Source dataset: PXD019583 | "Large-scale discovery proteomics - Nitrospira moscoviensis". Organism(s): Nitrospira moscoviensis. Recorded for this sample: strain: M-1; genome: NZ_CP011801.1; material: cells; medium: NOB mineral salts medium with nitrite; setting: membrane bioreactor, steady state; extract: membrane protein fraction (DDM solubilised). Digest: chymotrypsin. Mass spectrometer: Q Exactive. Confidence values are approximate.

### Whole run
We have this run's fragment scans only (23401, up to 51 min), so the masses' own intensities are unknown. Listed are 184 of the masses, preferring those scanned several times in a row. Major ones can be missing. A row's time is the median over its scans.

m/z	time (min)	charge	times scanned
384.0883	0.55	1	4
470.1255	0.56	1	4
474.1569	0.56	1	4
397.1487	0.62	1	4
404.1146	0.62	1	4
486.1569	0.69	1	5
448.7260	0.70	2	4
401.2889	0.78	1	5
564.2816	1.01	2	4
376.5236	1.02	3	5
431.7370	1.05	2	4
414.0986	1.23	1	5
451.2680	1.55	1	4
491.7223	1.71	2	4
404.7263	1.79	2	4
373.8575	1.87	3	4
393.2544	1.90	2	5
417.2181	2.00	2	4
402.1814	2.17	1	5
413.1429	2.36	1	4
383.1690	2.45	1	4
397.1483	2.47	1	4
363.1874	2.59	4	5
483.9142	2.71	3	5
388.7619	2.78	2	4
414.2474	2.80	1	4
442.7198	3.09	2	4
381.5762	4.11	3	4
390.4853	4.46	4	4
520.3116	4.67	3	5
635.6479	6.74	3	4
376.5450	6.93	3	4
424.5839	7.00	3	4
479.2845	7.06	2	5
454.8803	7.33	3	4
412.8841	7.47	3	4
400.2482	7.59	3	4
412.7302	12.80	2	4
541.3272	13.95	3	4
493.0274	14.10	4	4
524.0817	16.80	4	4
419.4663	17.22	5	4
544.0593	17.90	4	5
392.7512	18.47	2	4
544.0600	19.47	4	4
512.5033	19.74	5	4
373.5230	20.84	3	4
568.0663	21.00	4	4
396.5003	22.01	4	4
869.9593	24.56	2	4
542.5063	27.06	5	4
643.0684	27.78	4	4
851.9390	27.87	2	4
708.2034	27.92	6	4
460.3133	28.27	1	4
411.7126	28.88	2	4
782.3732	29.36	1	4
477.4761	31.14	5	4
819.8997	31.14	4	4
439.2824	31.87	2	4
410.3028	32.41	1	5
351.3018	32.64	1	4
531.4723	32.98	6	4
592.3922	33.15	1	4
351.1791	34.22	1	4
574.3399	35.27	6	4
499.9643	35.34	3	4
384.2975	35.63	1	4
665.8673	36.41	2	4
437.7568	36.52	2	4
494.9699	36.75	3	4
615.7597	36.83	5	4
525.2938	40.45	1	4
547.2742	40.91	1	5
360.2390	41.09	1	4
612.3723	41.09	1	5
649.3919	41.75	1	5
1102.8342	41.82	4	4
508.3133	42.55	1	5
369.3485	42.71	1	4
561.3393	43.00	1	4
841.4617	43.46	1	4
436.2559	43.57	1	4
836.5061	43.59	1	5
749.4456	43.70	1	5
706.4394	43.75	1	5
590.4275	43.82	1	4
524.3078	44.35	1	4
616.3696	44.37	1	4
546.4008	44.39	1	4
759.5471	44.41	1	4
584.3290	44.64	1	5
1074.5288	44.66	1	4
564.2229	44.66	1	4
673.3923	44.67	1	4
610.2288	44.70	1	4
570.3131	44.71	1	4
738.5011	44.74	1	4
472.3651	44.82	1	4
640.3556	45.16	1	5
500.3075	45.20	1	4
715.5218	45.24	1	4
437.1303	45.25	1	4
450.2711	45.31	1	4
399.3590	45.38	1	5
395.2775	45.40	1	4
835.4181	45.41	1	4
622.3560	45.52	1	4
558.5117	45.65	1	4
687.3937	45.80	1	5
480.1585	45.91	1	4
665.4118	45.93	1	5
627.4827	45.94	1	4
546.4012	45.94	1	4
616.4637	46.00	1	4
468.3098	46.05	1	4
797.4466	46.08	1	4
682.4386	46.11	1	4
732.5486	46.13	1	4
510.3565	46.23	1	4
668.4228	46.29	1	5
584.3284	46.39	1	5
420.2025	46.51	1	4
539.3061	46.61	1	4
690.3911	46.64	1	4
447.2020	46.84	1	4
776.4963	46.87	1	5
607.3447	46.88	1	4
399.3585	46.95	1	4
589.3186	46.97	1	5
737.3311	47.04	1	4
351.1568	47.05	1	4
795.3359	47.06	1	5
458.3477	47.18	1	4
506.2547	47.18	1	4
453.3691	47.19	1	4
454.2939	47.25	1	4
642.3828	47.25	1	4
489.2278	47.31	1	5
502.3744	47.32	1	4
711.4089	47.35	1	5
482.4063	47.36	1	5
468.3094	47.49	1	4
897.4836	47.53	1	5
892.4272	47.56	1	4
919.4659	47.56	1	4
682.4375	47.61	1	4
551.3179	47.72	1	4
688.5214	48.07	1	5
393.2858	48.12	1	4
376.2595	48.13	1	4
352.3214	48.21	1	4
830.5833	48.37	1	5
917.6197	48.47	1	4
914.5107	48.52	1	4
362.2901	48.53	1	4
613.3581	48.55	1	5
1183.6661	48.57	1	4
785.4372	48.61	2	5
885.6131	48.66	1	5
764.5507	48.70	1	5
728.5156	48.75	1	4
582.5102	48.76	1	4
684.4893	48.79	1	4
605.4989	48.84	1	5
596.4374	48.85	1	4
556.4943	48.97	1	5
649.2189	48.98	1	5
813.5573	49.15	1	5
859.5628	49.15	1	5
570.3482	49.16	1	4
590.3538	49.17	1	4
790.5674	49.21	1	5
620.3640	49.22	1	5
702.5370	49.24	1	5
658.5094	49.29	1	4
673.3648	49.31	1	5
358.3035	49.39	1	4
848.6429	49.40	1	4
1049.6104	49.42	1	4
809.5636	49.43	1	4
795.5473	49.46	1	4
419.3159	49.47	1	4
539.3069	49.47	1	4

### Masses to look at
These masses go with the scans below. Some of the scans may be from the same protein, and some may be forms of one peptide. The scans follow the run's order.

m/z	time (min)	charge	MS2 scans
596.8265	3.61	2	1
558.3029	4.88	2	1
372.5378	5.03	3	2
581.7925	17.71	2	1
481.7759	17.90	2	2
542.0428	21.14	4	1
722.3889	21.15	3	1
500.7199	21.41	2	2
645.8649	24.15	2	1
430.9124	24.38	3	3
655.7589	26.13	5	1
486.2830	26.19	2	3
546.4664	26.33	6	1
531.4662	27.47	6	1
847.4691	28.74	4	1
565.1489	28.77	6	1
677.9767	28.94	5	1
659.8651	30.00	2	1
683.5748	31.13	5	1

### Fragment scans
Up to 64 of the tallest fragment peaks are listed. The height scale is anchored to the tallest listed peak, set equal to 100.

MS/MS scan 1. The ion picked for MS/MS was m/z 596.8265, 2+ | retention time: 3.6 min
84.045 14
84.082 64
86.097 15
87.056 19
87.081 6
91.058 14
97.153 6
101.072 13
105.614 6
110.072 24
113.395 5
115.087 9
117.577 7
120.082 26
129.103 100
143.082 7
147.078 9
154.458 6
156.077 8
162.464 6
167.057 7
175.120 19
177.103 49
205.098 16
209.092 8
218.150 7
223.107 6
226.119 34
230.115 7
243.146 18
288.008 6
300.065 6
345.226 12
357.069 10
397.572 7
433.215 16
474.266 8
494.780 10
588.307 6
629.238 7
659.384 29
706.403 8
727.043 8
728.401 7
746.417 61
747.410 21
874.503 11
Peak identities:
- 175.120: y1
- 345.226: y3
- 474.266: y4
- 659.384: y6
- 746.417: y7
- 874.503: y8
- 494.780: y9(2+)
- 205.098: b2
- 728.401: y7-H2O
- 177.103: a2
- 588.307: precursor-NH3(2+)
- 84.045: imm. E-H2O
- 84.082: imm. K-NH3
- 87.056: imm. N
- 120.082: imm. F
Putative peptide: GFNKSGKEVAR
ID confidence: 99%
Next best: none close
From: Putative Nitrite oxidoreductase, beta subunit (NITMOv2_4533, A0A0K2GJX9)

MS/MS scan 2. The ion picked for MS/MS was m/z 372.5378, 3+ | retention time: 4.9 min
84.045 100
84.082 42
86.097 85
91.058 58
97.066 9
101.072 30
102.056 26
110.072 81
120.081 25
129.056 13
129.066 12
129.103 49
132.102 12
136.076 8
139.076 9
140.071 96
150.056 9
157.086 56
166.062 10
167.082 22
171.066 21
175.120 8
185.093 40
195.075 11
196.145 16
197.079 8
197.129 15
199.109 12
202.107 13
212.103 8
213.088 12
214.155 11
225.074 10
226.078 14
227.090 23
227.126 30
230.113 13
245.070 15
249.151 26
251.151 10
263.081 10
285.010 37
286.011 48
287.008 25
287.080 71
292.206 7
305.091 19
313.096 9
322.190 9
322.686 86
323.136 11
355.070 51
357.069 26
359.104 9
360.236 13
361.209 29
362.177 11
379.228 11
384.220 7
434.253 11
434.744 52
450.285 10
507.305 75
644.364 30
Peak identities:
- 322.190: y2
- 450.285: y3
- 507.305: y4
- 644.364: y5
- 322.686: y5(2+)
- 379.228: y6(2+)
- 434.744: y7-NH3(2+)
- 213.088: b2-H2O
- 102.056: a1
- 84.045: imm. E-H2O
- 84.082: imm. K-NH3
- 86.097: imm. L/I
- 101.072: imm. Q
- 110.072: imm. H
- 120.081: imm. F
Putative peptide: ETQIHGKRF
ID confidence: 99%
Next best: none close
From: Putative Nitrite oxidoreductase, beta subunit (NITMOv2_4533, A0A0K2GJX9)

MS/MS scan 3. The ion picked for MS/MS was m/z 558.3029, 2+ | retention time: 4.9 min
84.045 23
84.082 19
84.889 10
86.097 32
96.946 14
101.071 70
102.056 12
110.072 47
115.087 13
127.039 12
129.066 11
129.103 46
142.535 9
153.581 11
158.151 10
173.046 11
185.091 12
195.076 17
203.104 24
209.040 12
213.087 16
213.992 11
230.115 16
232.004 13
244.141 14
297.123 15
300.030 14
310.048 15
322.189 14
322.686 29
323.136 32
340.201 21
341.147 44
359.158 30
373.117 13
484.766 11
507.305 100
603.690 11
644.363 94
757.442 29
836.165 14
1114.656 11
The same neutral mass as scan 2, in a different charge state and at about the same time. Recurring here: that scan's y2, y4, y5 and y5(2+).
Peak identities:
- 322.189: y2
- 507.305: y4
- 644.363: y5
- 322.686: y5(2+)
- 757.442: y6
- 359.158: b3
- 213.087: b2-H2O
- 341.147: b3-H2O
- 102.056: a1
- 203.104: a2
- 230.115: internal-TQ
- 84.045: imm. E-H2O
- 84.082: imm. K-NH3
- 86.097: imm. L/I
- 101.071: imm. Q
- 110.072: imm. H
Putative peptide: ETQIHGKRF
ID confidence: 99%
Next best: none close
From: Putative Nitrite oxidoreductase, beta subunit (NITMOv2_4533, A0A0K2GJX9)

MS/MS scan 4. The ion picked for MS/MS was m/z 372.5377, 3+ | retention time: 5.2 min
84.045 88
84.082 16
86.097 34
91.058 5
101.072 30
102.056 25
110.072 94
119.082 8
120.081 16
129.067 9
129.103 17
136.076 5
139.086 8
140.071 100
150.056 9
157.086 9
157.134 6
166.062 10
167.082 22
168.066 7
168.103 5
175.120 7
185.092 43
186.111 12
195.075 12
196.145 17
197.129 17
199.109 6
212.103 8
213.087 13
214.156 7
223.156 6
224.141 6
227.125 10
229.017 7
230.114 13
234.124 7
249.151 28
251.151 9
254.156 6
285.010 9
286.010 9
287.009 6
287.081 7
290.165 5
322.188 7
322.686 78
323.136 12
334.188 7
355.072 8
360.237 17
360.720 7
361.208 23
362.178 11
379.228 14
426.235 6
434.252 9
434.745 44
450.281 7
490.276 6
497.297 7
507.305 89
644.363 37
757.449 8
Same neutral mass as scan 3, in a different charge state and at about the same time. The peaks in common include that scan's y2, y4, y5, y5(2+) and y6.
Peak identities:
- 322.188: y2
- 450.281: y3
- 507.305: y4
- 254.156: y4(2+)
- 644.363: y5
- 322.686: y5(2+)
- 757.449: y6
- 379.228: y6(2+)
- 490.276: y4-NH3
- 434.745: y7-NH3(2+)
- 213.087: b2-H2O
- 102.056: a1
- 212.103: internal-TQ-H2O
- 223.156: internal-IH-CO
- 230.114: internal-TQ
- 251.151: internal-IH
- 84.045: imm. E-H2O
- 84.082: imm. K-NH3
- 86.097: imm. L/I
- 101.072: imm. Q
- 110.072: imm. H
- 120.081: imm. F
Putative peptide: ETQIHGKRF
ID confidence: 99%
Next best: none close
From: Putative Nitrite oxidoreductase, beta subunit (NITMOv2_4533, A0A0K2GJX9)

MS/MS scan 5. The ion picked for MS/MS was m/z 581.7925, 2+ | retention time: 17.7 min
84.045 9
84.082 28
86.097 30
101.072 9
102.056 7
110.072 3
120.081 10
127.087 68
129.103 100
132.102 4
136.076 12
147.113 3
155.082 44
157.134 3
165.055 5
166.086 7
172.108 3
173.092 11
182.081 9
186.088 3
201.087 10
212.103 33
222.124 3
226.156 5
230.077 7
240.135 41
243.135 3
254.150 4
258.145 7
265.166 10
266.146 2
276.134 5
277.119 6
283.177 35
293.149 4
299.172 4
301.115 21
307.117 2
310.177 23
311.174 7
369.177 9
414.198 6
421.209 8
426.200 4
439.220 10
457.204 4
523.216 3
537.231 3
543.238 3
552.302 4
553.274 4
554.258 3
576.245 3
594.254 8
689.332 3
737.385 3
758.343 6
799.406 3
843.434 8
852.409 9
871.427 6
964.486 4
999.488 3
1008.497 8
Peak identities:
- 182.081: y1
- 310.177: y2
- 439.220: y3
- 552.302: y4
- 737.385: y6
- 852.409: y7
- 1008.497: y9
- 553.274: y10(2+)
- 155.082: b2
- 212.103: b3
- 311.174: b4
- 426.200: b5
- 293.149: y2-NH3
- 421.209: y3-H2O
- 523.216: b6-NH3
- 594.254: b7-NH3
- 964.486: b10-NH3
- 127.087: a2
- 283.177: a4
- 186.088: internal-NA
- 230.077: internal-DN
- 240.135: internal-EK-H2O
- 243.135: internal-IE
- 254.150: internal-PGV
- 258.145: internal-EK
- 299.172: internal-NAI
- 301.115: internal-DNA
- 369.177: internal-PGVD
- 414.198: internal-DNAI
- 554.258: internal-PGVDNA
- 84.045: imm. E-H2O
- 84.082: imm. K-NH3
- 86.097: imm. L/I
- 102.056: imm. E
- 136.076: imm. Y
Putative peptide: GPGVDNAIEKY
ID confidence: 99%
Next best: none close
From: Putative Nitrite oxidoreductase, beta subunit (NITMOv2_4533, A0A0K2GJX9)

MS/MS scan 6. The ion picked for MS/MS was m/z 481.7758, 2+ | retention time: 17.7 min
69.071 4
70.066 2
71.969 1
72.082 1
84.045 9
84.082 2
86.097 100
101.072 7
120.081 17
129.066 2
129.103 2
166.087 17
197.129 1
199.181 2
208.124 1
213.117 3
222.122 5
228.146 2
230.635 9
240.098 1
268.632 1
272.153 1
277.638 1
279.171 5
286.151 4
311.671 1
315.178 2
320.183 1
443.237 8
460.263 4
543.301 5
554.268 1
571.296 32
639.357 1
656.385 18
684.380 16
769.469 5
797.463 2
Peak identities:
- 166.087: y1
- 279.171: y2
- 228.146: b2
- 315.178: b3
- 443.237: b4
- 222.122: b4(2+)
- 571.296: b5
- 286.151: b5(2+)
- 684.380: b6
- 797.463: b7
- 213.117: b4-H2O(2+)
- 554.268: b5-NH3
- 277.638: b5-NH3(2+)
- 543.301: a5
- 656.385: a6
- 769.469: a7
- 84.045: imm. Q-NH3
- 86.097: imm. L/I
- 101.072: imm. Q
- 120.081: imm. F
Putative peptide: RASQQIIF
ID confidence: 99%
Next best: none close
From: Putative Nitrite oxidoreductase, beta subunit (NITMOv2_4533, A0A0K2GJX9)

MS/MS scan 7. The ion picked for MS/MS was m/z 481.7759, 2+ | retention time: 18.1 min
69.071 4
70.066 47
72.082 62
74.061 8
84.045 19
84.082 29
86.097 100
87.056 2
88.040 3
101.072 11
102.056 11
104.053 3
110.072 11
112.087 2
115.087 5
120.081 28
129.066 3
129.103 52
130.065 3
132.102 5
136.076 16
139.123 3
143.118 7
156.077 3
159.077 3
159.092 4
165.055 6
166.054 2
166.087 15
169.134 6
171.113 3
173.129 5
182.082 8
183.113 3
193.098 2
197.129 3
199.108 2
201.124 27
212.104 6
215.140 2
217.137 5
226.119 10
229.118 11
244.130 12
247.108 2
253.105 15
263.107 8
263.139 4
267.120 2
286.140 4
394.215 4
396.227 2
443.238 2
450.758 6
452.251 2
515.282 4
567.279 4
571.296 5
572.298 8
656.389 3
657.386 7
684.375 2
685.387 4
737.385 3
Same precursor as scan 6 and at about the same time. The peaks in common include scan 6's b4, b5, b6 and y1.
Peak identities:
- 166.087: y1
- 443.238: b4
- 571.296: b5
- 684.375: b6
- 656.389: a6
- 84.045: imm. Q-NH3
- 86.097: imm. L/I
- 101.072: imm. Q
- 112.087: imm. R-NH3
- 120.081: imm. F
Putative peptide: RASQQIIF
ID confidence: 85%
Next best: none close
From: Putative Nitrite oxidoreductase, beta subunit (NITMOv2_4533, A0A0K2GJX9)

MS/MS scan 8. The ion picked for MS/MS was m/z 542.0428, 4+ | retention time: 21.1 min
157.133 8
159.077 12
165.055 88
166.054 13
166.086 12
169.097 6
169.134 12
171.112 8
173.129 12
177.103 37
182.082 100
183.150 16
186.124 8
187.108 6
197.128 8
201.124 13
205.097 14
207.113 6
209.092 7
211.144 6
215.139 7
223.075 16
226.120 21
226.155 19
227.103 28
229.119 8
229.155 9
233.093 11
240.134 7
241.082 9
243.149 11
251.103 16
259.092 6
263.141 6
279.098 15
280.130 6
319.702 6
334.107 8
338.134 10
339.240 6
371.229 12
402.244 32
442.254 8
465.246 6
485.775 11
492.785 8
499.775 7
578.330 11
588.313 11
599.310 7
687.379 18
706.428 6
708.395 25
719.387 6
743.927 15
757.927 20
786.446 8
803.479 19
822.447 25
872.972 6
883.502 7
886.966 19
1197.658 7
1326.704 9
Peak identities:
- 182.082: y1
- 205.097: b2
- 719.387: b7
- 708.395: b13(2+)
- 757.927: b14(2+)
- 822.447: b15(2+)
- 886.966: b16(2+)
- 465.246: b9-H2O(2+)
- 177.103: a2
Putative peptide: GFNKSGKEVARIQVEEPIY via the M+1 peak
ID confidence: 90%
Next best: none close
From: Putative Nitrite oxidoreductase, beta subunit (NITMOv2_4533, A0A0K2GJX9)

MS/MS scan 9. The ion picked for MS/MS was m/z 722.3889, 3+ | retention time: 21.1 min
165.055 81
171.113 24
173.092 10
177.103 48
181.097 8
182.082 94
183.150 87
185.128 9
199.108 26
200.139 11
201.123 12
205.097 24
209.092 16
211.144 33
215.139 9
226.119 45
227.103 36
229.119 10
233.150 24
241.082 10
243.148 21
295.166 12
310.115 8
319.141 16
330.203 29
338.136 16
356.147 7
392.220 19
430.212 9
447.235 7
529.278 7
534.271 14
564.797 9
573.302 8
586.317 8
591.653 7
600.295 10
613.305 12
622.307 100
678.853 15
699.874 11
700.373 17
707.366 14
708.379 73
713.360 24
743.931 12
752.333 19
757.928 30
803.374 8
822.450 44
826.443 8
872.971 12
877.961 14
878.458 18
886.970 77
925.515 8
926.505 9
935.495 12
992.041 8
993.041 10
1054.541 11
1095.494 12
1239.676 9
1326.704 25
Peak identities:
- 182.082: y1
- 295.166: y2
- 392.220: y3
- 205.097: b2
- 319.141: b3
- 447.235: b4
- 534.271: b5
- 757.928: b14(2+)
- 822.450: b15(2+)
- 886.970: b16(2+)
- 935.495: b17(2+)
- 992.041: b18(2+)
- 430.212: b4-NH3
- 699.874: b13-NH3(2+)
- 877.961: b16-H2O(2+)
- 878.458: b16-NH3(2+)
- 177.103: a2
- 338.136: internal-EEP-H2O
- 356.147: internal-EEP
- 700.373: b13-NH3(2+) isotope
Putative peptide: GFNKSGKEVARIQVEEPIY via the M+1 peak
ID confidence: 99%
Next best: none close
From: Putative Nitrite oxidoreductase, beta subunit (NITMOv2_4533, A0A0K2GJX9)

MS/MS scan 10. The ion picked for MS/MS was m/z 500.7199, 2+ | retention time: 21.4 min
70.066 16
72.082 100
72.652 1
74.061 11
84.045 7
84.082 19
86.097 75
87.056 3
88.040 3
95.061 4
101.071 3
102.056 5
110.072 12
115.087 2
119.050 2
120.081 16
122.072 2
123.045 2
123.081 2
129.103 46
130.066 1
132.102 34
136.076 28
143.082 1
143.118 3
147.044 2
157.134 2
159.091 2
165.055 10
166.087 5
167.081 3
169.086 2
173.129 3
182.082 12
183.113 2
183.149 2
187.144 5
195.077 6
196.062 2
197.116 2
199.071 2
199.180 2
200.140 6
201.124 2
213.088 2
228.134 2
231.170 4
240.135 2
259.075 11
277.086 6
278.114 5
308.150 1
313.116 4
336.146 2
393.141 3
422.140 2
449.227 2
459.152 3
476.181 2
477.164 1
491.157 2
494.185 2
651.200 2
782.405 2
Peak identities: no ion series assigned
Putative peptide: no reliable match

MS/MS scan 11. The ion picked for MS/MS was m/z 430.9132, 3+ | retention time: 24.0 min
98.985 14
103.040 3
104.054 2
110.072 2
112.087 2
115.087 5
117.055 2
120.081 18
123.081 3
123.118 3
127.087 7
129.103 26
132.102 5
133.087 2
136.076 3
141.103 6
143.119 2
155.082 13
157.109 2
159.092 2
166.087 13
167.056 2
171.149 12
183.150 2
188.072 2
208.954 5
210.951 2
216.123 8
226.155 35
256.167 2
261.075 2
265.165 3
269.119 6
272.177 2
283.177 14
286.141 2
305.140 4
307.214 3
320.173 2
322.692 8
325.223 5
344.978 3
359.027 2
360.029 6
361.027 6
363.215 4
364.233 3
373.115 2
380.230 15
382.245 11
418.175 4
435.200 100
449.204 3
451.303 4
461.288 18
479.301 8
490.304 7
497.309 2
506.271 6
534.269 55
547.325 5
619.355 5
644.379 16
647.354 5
Peak identities:
- 166.087: y1
- 490.304: y4
- 547.325: y5
- 644.379: y6
- 322.692: y6(2+)
- 320.173: b2
- 435.200: b3
- 534.269: b4
- 647.354: b5
- 418.175: b3-NH3
- 506.271: a4
- 619.355: a5
- 127.087: internal-PG-CO
- 155.082: internal-PG
- 226.155: internal-PK
- 283.177: internal-GPK
- 325.223: internal-PKV
- 380.230: internal-PGPK
- 382.245: internal-GPKV
- 479.301: internal-PGPKV
- 112.087: imm. R-NH3
- 120.081: imm. F
- 136.076: imm. Y
Putative peptide: RYDVIPGPKVF
ID confidence: 99%
Next best: none close
From: Putative Nitrite oxidoreductase, beta subunit (NITMOv2_4533, A0A0K2GJX9)

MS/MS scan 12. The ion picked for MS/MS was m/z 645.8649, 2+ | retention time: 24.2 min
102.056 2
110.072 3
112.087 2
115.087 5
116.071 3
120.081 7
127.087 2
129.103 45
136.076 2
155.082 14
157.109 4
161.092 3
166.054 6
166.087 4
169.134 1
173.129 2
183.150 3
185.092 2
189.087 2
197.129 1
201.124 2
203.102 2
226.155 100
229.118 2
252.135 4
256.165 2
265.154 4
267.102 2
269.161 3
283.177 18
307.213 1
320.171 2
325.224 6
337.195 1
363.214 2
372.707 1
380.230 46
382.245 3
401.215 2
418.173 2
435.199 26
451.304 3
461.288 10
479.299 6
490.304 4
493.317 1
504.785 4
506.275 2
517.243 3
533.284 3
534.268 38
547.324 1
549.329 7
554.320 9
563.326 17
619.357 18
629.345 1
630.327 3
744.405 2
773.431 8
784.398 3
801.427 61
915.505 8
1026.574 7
Same neutral mass as scan 11, in a different charge state and at about the same time. Recurring here: scan 11's b2, b3, b4, y1, y4 and y5.
Peak identities:
- 166.087: y1
- 265.154: y2
- 490.304: y4
- 547.324: y5
- 320.171: b2
- 435.199: b3
- 534.268: b4
- 744.405: b6
- 372.707: b6(2+)
- 801.427: b7
- 401.215: b7(2+)
- 1026.574: b9
- 563.326: b10(2+)
- 418.173: b3-NH3
- 517.243: b4-NH3
- 629.345: b5-H2O
- 630.327: b5-NH3
- 784.398: b7-NH3
- 504.785: b9-H2O(2+)
- 554.320: b10-H2O(2+)
- 506.275: a4
- 773.431: a7
- 252.135: internal-PGP
- 283.177: internal-GPK
- 325.224: internal-PKV
- 380.230: internal-PGPK
- 382.245: internal-GPKV
- 479.299: internal-PGPKV
- 112.087: imm. R-NH3
- 120.081: imm. F
- 136.076: imm. Y
Putative peptide: RYDVIPGPKVF
ID confidence: 99%
Next best: none close
From: Putative Nitrite oxidoreductase, beta subunit (NITMOv2_4533, A0A0K2GJX9)

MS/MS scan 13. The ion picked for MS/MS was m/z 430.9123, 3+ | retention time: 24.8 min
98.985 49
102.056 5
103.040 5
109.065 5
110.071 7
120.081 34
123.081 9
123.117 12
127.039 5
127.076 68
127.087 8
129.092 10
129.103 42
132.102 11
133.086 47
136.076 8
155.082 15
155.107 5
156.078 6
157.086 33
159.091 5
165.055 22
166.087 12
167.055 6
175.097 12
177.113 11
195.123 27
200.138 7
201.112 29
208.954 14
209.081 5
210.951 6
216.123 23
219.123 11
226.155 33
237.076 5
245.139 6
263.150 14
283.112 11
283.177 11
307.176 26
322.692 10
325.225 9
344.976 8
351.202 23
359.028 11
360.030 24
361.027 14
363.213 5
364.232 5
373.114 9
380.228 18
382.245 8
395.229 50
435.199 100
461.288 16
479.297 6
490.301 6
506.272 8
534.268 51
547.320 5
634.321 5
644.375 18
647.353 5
Same neutral mass as scan 12, at another charge. Shared peaks include scan 12's b3, b4, y1, y4 and y5.
Peak identities:
- 166.087: y1
- 490.301: y4
- 547.320: y5
- 644.375: y6
- 322.692: y6(2+)
- 435.199: b3
- 534.268: b4
- 647.353: b5
- 506.272: a4
- 283.177: internal-GPK
- 325.225: internal-PKV
- 380.228: internal-PGPK
- 382.245: internal-GPKV
- 479.297: internal-PGPKV
- 120.081: imm. F
- 136.076: imm. Y
Putative peptide: RYDVIPGPKVF
ID confidence: 99%
Next best: none close
From: Putative Nitrite oxidoreductase, beta subunit (NITMOv2_4533, A0A0K2GJX9)

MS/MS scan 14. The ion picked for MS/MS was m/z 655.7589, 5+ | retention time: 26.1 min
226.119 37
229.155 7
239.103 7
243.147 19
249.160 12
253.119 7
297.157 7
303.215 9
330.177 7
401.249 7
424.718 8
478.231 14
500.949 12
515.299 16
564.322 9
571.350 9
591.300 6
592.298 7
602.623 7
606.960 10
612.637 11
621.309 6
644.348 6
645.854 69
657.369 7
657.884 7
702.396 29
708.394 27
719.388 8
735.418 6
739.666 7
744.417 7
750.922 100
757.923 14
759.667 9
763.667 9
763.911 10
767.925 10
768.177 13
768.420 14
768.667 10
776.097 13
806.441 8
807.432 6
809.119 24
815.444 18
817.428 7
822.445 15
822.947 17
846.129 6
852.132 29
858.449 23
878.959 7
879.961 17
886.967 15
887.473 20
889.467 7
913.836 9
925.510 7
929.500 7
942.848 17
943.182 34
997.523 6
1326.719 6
Peak identities:
- 858.449: y7
- 564.322: y9(2+)
- 645.854: y10(2+)
- 702.396: y11(2+)
- 750.922: y12(2+)
- 500.949: y12(3+)
- 815.444: y13(2+)
- 879.961: y14(2+)
- 929.500: y15(2+)
- 776.097: y19(3+)
- 809.119: y20(3+)
- 852.132: y21(3+)
- 913.836: y23(3+)
- 942.848: y24(3+)
- 719.388: b7
- 424.718: b8(2+)
- 708.394: b13(2+)
- 757.923: b14(2+)
- 822.445: b15(2+)
- 886.967: b16(2+)
- 997.523: y8-NH3
- 806.441: y13-H2O(2+)
- 243.147: internal-NK
- 330.177: internal-NKS
- 401.249: internal-KSGK
- 822.947: b15(2+) isotope
- 887.473: b16(2+) isotope
- 943.182: y24(3+) isotope
Putative peptide: GFNKSGKEVARIQVEEPIYIRPAERVTW via the M+2 peak
ID confidence: 99%
Next best: none close
From: Putative Nitrite oxidoreductase, beta subunit (NITMOv2_4533, A0A0K2GJX9)

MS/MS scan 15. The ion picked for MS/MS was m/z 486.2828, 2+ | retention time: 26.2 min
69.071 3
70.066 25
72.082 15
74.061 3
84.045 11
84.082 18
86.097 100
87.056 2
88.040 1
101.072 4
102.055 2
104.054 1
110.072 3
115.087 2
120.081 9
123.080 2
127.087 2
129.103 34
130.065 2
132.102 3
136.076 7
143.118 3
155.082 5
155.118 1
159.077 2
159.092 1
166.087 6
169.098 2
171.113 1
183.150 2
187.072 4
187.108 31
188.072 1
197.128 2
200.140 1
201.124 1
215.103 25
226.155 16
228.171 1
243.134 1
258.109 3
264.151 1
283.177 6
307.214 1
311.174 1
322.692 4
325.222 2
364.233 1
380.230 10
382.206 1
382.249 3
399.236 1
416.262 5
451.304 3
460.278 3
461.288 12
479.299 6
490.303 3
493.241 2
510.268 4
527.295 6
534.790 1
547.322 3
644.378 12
Against scan 13, this peptide measures about 319.16 Da lighter. Recurring here: that scan's y1, y4, y5, y6 and y6(2+). Shifted by that mass: that scan's b4 to 215.103 (b2 here).
Peak identities:
- 166.087: y1
- 490.303: y4
- 547.322: y5
- 644.378: y6
- 322.692: y6(2+)
- 215.103: b2
- 88.040: a1
- 187.108: a2
- 127.087: internal-PG-CO
- 155.082: internal-PG
- 226.155: internal-PK
- 228.171: internal-KV
- 283.177: internal-GPK
- 325.222: internal-PKV
- 380.230: internal-PGPK
- 479.299: internal-PGPKV
- 70.066: imm. P
- 72.082: imm. V
- 84.082: imm. K-NH3
- 86.097: imm. L/I
- 120.081: imm. F
Putative peptide: DVIPGPKVF
ID confidence: 95%
Next best: none close
From: Putative Nitrite oxidoreductase, beta subunit (NITMOv2_4533, A0A0K2GJX9)

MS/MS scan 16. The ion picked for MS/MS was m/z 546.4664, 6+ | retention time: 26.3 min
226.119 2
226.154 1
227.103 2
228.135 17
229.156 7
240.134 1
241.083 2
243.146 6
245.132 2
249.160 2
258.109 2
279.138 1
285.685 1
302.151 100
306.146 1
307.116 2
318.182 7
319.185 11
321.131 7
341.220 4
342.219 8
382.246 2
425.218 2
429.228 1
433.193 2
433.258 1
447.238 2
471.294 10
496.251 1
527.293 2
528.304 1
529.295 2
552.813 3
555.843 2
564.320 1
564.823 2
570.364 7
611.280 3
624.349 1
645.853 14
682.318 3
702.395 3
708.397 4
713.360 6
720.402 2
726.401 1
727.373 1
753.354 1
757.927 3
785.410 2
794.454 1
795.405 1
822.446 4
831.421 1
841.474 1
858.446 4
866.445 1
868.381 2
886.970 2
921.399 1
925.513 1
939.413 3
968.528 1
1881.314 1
Peak identities:
- 306.146: y2
- 858.446: y7
- 564.320: y9(2+)
- 645.853: y10(2+)
- 702.395: y11(2+)
- 447.238: b4
- 708.397: b13(2+)
- 757.927: b14(2+)
- 822.446: b15(2+)
- 886.970: b16(2+)
- 429.228: b4-H2O
- 564.823: y9(2+) isotope
Putative peptide: GFNKSGKEVARIQVEEPIYIRPAERVTW via the M+1 peak
ID confidence: 90%
Next best: none close
From: Putative Nitrite oxidoreductase, beta subunit (NITMOv2_4533, A0A0K2GJX9)

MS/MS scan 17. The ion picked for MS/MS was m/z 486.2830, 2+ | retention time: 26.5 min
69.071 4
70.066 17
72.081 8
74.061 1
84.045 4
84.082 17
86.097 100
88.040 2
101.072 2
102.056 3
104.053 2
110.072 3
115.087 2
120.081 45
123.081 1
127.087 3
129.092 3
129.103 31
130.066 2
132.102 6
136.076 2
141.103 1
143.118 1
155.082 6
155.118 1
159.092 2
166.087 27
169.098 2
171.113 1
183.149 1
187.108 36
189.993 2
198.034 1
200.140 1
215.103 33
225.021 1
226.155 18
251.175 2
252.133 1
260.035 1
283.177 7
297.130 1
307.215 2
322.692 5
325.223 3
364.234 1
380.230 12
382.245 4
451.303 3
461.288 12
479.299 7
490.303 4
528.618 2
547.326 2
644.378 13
The same precursor as scan 15 and at about the same time. Shared peaks include scan 15's b2, y1, y4, y5, y6 and y6(2+).
Peak identities:
- 166.087: y1
- 490.303: y4
- 547.326: y5
- 644.378: y6
- 322.692: y6(2+)
- 215.103: b2
- 88.040: a1
- 187.108: a2
- 127.087: internal-PG-CO
- 155.082: internal-PG
- 226.155: internal-PK
- 252.133: internal-PGP
- 283.177: internal-GPK
- 325.223: internal-PKV
- 380.230: internal-PGPK
- 382.245: internal-GPKV
- 479.299: internal-PGPKV
- 70.066: imm. P
- 72.081: imm. V
- 84.082: imm. K-NH3
- 86.097: imm. L/I
- 120.081: imm. F
Putative peptide: DVIPGPKVF
ID confidence: 99%
Next best: none close
From: Putative Nitrite oxidoreductase, beta subunit (NITMOv2_4533, A0A0K2GJX9)

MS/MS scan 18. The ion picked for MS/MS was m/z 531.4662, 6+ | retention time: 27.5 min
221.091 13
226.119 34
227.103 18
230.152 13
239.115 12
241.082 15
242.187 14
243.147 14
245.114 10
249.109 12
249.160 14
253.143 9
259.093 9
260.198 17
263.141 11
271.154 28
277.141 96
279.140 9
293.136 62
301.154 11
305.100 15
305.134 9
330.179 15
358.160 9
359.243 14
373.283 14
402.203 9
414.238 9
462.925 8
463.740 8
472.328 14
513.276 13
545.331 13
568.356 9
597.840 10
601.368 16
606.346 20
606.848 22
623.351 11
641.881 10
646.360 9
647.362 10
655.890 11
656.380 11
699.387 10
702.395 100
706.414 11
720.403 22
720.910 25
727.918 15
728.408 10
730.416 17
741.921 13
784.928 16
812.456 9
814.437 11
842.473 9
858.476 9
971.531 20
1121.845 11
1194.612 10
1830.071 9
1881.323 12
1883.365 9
Peak identities:
- 971.531: y8
- 414.238: y10(3+)
- 702.395: y11(2+)
- 243.147: b2
- 330.179: b3
- 814.437: b8
- 606.346: b11(2+)
- 655.890: b12(2+)
- 720.403: b13(2+)
- 784.928: b14(2+)
- 656.380: y5-H2O
- 226.119: b2-NH3
- 597.840: b11-NH3(2+)
- 647.362: b12-NH3(2+)
- 358.160: internal-VEE
- 606.848: b11(2+) isotope
- 720.910: b13(2+) isotope
Putative peptide: NKSGKEVARIQVEEPIYIRPAERVTWL via the M+2 peak
ID confidence: 90%
Next best: none close
From: Putative Nitrite oxidoreductase, beta subunit (NITMOv2_4533, A0A0K2GJX9)

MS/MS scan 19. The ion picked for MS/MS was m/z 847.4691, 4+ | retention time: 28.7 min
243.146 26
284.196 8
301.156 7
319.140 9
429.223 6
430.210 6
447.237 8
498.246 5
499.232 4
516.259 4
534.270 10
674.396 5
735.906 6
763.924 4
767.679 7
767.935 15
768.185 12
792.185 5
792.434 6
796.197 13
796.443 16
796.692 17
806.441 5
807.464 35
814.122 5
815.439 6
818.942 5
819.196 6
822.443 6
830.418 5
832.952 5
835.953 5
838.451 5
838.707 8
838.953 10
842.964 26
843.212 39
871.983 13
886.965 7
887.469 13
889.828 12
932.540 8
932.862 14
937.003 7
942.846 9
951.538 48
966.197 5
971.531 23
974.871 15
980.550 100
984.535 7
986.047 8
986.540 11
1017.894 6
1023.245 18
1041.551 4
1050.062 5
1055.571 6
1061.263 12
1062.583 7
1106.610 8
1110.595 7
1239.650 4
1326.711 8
Peak identities:
- 674.396: y5
- 971.531: y8
- 807.464: y13(2+)
- 871.983: y14(2+)
- 986.047: y16(2+)
- 1050.062: y17(2+)
- 1106.610: y18(2+)
- 889.828: y22(3+)
- 932.540: y23(3+)
- 951.538: y24(3+)
- 980.550: y25(3+)
- 1023.245: y26(3+)
- 767.679: y26(4+)
- 1061.263: y27(3+)
- 796.197: y27(4+)
- 319.140: b3
- 447.237: b4
- 534.270: b5
- 822.443: b15(2+)
- 886.965: b16(2+)
- 1110.595: y9-NH3
- 1041.551: y17-NH3(2+)
- 429.223: b4-H2O
- 430.210: b4-NH3
- 516.259: b5-H2O
- 830.418: b8-H2O
- 842.964: precursor-NH3(4+)
- 243.146: internal-NK
- 767.935: y26(4+) isotope
- 768.185: y26(4+) 2nd isotope
- 796.443: y27(4+) isotope
- 796.692: y27(4+) 2nd isotope
- 843.212: precursor-NH3(4+) isotope
- 887.469: b16(2+) isotope
- 986.540: y16(2+) isotope
Putative peptide: GFNKSGKEVARIQVEEPIYIRPAERVTWL via the M+1 peak
ID confidence: 90%
Next best: none close
From: Putative Nitrite oxidoreductase, beta subunit (NITMOv2_4533, A0A0K2GJX9)

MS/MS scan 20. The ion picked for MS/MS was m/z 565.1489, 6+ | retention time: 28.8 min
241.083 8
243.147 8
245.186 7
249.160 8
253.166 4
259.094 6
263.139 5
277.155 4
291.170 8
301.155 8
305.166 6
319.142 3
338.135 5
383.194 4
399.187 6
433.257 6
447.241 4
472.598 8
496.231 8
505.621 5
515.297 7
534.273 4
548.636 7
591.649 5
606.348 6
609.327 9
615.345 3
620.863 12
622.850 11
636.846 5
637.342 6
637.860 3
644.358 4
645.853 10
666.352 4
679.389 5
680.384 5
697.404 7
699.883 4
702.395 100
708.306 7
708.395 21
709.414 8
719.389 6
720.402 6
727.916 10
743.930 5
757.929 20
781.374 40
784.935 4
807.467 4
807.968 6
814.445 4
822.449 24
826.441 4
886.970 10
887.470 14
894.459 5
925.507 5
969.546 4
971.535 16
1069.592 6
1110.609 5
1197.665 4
Peak identities:
- 971.535: y8
- 620.863: y10(2+)
- 702.395: y11(2+)
- 807.467: y13(2+)
- 319.142: b3
- 447.241: b4
- 534.273: b5
- 719.389: b7
- 644.358: b12(2+)
- 708.395: b13(2+)
- 472.598: b13(3+)
- 757.929: b14(2+)
- 505.621: b14(3+)
- 822.449: b15(2+)
- 548.636: b15(3+)
- 886.970: b16(2+)
- 591.649: b16(3+)
- 1110.609: y9-NH3
- 699.883: b13-NH3(2+)
- 241.083: internal-EE-H2O
- 243.147: internal-NK
- 249.160: internal-IY-CO
- 259.094: internal-EE
- 277.155: internal-IY
- 433.257: internal-YIR
- 807.968: y13(2+) isotope
- 887.470: b16(2+) isotope
Putative peptide: GFNKSGKEVARIQVEEPIYIRPAERVTWL
ID confidence: 90%
Next best: none close
From: Putative Nitrite oxidoreductase, beta subunit (NITMOv2_4533, A0A0K2GJX9)

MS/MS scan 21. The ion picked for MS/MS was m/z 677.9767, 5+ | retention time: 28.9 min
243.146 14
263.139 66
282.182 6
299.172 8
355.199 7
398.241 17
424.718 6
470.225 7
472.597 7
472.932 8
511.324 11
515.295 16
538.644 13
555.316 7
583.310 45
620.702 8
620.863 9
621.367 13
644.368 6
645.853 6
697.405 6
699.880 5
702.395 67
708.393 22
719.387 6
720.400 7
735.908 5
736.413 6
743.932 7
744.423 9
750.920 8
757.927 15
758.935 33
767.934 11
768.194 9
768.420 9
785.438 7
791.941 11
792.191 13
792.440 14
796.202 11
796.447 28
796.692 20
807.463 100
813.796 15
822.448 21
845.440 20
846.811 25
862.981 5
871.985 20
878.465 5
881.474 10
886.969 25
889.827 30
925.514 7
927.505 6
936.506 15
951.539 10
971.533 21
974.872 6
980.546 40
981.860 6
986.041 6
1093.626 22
Same neutral mass as scan 20, in a different charge state and at about the same time. The peaks in common include scan 20's b13(3+), b14(2+), b15(2+), b16(2+), y8, y10(2+), y11(2+) and y13(2+).
Peak identities:
- 971.533: y8
- 620.863: y10(2+)
- 702.395: y11(2+)
- 758.935: y12(2+)
- 807.463: y13(2+)
- 538.644: y13(3+)
- 871.985: y14(2+)
- 936.506: y15(2+)
- 986.041: y16(2+)
- 813.796: y20(3+)
- 846.811: y21(3+)
- 889.827: y22(3+)
- 951.539: y24(3+)
- 980.546: y25(3+)
- 719.387: b7
- 424.718: b8(2+)
- 644.368: b12(2+)
- 708.393: b13(2+)
- 472.597: b13(3+)
- 757.927: b14(2+)
- 822.448: b15(2+)
- 886.969: b16(2+)
- 785.438: y6-H2O
- 555.316: y9-H2O(2+)
- 862.981: y14-H2O(2+)
- 927.505: y15-H2O(2+)
- 699.880: b13-NH3(2+)
- 243.146: internal-NK
- 472.932: b13(3+) isotope
- 621.367: y10(2+) isotope
Putative peptide: GFNKSGKEVARIQVEEPIYIRPAERVTWL
ID confidence: 99%
Next best: none close
From: Putative Nitrite oxidoreductase, beta subunit (NITMOv2_4533, A0A0K2GJX9)

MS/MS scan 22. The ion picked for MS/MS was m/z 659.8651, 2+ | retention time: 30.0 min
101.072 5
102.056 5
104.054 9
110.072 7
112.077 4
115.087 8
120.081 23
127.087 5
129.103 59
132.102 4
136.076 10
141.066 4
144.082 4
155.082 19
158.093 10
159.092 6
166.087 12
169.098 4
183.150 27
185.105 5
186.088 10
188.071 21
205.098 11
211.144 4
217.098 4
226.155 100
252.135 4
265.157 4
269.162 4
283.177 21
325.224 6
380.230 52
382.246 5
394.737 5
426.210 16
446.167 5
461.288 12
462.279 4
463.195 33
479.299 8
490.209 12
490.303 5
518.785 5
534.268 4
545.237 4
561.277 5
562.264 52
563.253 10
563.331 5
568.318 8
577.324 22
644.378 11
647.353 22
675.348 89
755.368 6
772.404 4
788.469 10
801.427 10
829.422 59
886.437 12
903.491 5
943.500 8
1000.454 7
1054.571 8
Relative to scan 11, this peptide measures about 28.00 Da heavier. The peaks in common include scan 11's y1, y4 and y6. Shifted by that mass: that scan's b3 to 463.195, b4 to 562.264, b5 to 675.348.
Peak identities:
- 166.087: y1
- 265.157: y2
- 490.303: y4
- 644.378: y6
- 185.105: b1
- 463.195: b3
- 562.264: b4
- 675.348: b5
- 772.404: b6
- 829.422: b7
- 1054.571: b9
- 577.324: b10(2+)
- 446.167: b3-NH3
- 545.237: b4-NH3
- 755.368: b6-NH3
- 518.785: b9-H2O(2+)
- 568.318: b10-H2O(2+)
- 534.268: a4
- 647.353: a5
- 801.427: a7
- 252.135: internal-PGP
- 283.177: internal-GPK
- 325.224: internal-PKV
- 380.230: internal-PGPK
- 382.246: internal-GPKV
- 479.299: internal-PGPKV
- 120.081: imm. F
- 136.076: imm. Y
Putative peptide: [Formyl]-RYDVIPGPKVF
ID confidence: 80%
Next best: none close
From: Putative Nitrite oxidoreductase, beta subunit (NITMOv2_4533, A0A0K2GJX9), if the peptide is right

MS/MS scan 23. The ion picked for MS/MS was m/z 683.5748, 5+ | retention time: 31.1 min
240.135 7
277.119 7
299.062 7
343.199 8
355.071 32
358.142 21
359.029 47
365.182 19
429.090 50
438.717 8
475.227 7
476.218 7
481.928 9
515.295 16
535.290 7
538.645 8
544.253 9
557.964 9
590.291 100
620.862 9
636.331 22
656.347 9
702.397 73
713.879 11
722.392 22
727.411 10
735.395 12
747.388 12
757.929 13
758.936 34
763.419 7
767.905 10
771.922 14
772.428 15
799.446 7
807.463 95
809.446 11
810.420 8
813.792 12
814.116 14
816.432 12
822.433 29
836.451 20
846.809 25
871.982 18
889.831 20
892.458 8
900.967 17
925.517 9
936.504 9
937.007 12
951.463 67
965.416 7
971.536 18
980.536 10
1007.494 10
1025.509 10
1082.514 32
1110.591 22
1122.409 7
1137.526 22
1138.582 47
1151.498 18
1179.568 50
Peak identities:
- 971.536: y8
- 620.862: y10(2+)
- 702.397: y11(2+)
- 758.936: y12(2+)
- 807.463: y13(2+)
- 538.645: y13(3+)
- 871.982: y14(2+)
- 936.504: y15(2+)
- 813.792: y20(3+)
- 846.809: y21(3+)
- 889.831: y22(3+)
- 980.536: y25(3+)
- 475.227: b4
- 747.388: b7
- 438.717: b8(2+)
- 722.392: b13(2+)
- 481.928: b13(3+)
- 771.922: b14(2+)
- 836.451: b15(2+)
- 557.964: b15(3+)
- 900.967: b16(2+)
- 1110.591: y9-NH3
- 544.253: b5-H2O
- 365.182: b7-H2O(2+)
- 713.879: b13-NH3(2+)
- 763.419: b14-NH3(2+)
- 892.458: b16-NH3(2+)
- 772.428: b14(2+) isotope
- 937.007: y15(2+) isotope
Putative peptide: [Formyl]-GFNKSGKEVARIQVEEPIYIRPAERVTWL
ID confidence: 30%
Next best: none close
From: Putative Nitrite oxidoreductase, beta subunit (NITMOv2_4533, A0A0K2GJX9), if the peptide is right

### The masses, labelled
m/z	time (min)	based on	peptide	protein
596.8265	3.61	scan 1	GFNKSGKEVAR	Putative Nitrite oxidoreductase, beta subunit (A0A0K2GJX9)
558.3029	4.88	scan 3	ETQIHGKRF	Putative Nitrite oxidoreductase, beta subunit (A0A0K2GJX9)
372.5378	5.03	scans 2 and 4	ETQIHGKRF	Putative Nitrite oxidoreductase, beta subunit (A0A0K2GJX9)
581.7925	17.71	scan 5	GPGVDNAIEKY	Putative Nitrite oxidoreductase, beta subunit (A0A0K2GJX9)
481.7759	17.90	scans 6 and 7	RASQQIIF	Putative Nitrite oxidoreductase, beta subunit (A0A0K2GJX9)
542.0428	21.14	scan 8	GFNKSGKEVARIQVEEPIY via the M+1 peak	Putative Nitrite oxidoreductase, beta subunit (A0A0K2GJX9)
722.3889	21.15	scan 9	GFNKSGKEVARIQVEEPIY via the M+1 peak	Putative Nitrite oxidoreductase, beta subunit (A0A0K2GJX9)
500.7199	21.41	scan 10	unlabelled	-
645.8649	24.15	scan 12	RYDVIPGPKVF	Putative Nitrite oxidoreductase, beta subunit (A0A0K2GJX9)
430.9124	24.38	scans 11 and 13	RYDVIPGPKVF	Putative Nitrite oxidoreductase, beta subunit (A0A0K2GJX9)
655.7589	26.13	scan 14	GFNKSGKEVARIQVEEPIYIRPAERVTW via the M+2 peak	Putative Nitrite oxidoreductase, beta subunit (A0A0K2GJX9)
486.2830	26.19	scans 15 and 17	DVIPGPKVF	Putative Nitrite oxidoreductase, beta subunit (A0A0K2GJX9)
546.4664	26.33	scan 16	GFNKSGKEVARIQVEEPIYIRPAERVTW via the M+1 peak	Putative Nitrite oxidoreductase, beta subunit (A0A0K2GJX9)
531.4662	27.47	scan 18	NKSGKEVARIQVEEPIYIRPAERVTWL via the M+2 peak	Putative Nitrite oxidoreductase, beta subunit (A0A0K2GJX9)
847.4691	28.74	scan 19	GFNKSGKEVARIQVEEPIYIRPAERVTWL via the M+1 peak	Putative Nitrite oxidoreductase, beta subunit (A0A0K2GJX9)
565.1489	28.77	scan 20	GFNKSGKEVARIQVEEPIYIRPAERVTWL	Putative Nitrite oxidoreductase, beta subunit (A0A0K2GJX9)
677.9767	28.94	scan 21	GFNKSGKEVARIQVEEPIYIRPAERVTWL	Putative Nitrite oxidoreductase, beta subunit (A0A0K2GJX9)
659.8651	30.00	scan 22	[Formyl]-RYDVIPGPKVF (uncertain)	Putative Nitrite oxidoreductase, beta subunit (A0A0K2GJX9), if the peptide is right
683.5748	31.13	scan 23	[Formyl]-GFNKSGKEVARIQVEEPIYIRPAERVTWL (only a guess)	Putative Nitrite oxidoreductase, beta subunit (A0A0K2GJX9), if the peptide is right

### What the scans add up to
- Scans 1, 2, 3, 4, 5, 6, 7, 8, 9, 11, 12, 13, 14, 15, 16, 17, 18, 19, 20 and 21: 10 peptides of Putative Nitrite oxidoreductase, beta subunit (NITMOv2_4533, A0A0K2GJX9). These scans cover residues 340-350, 365-392 and 401-429 of its 429 residues. Scans 22 and 23 may belong here too.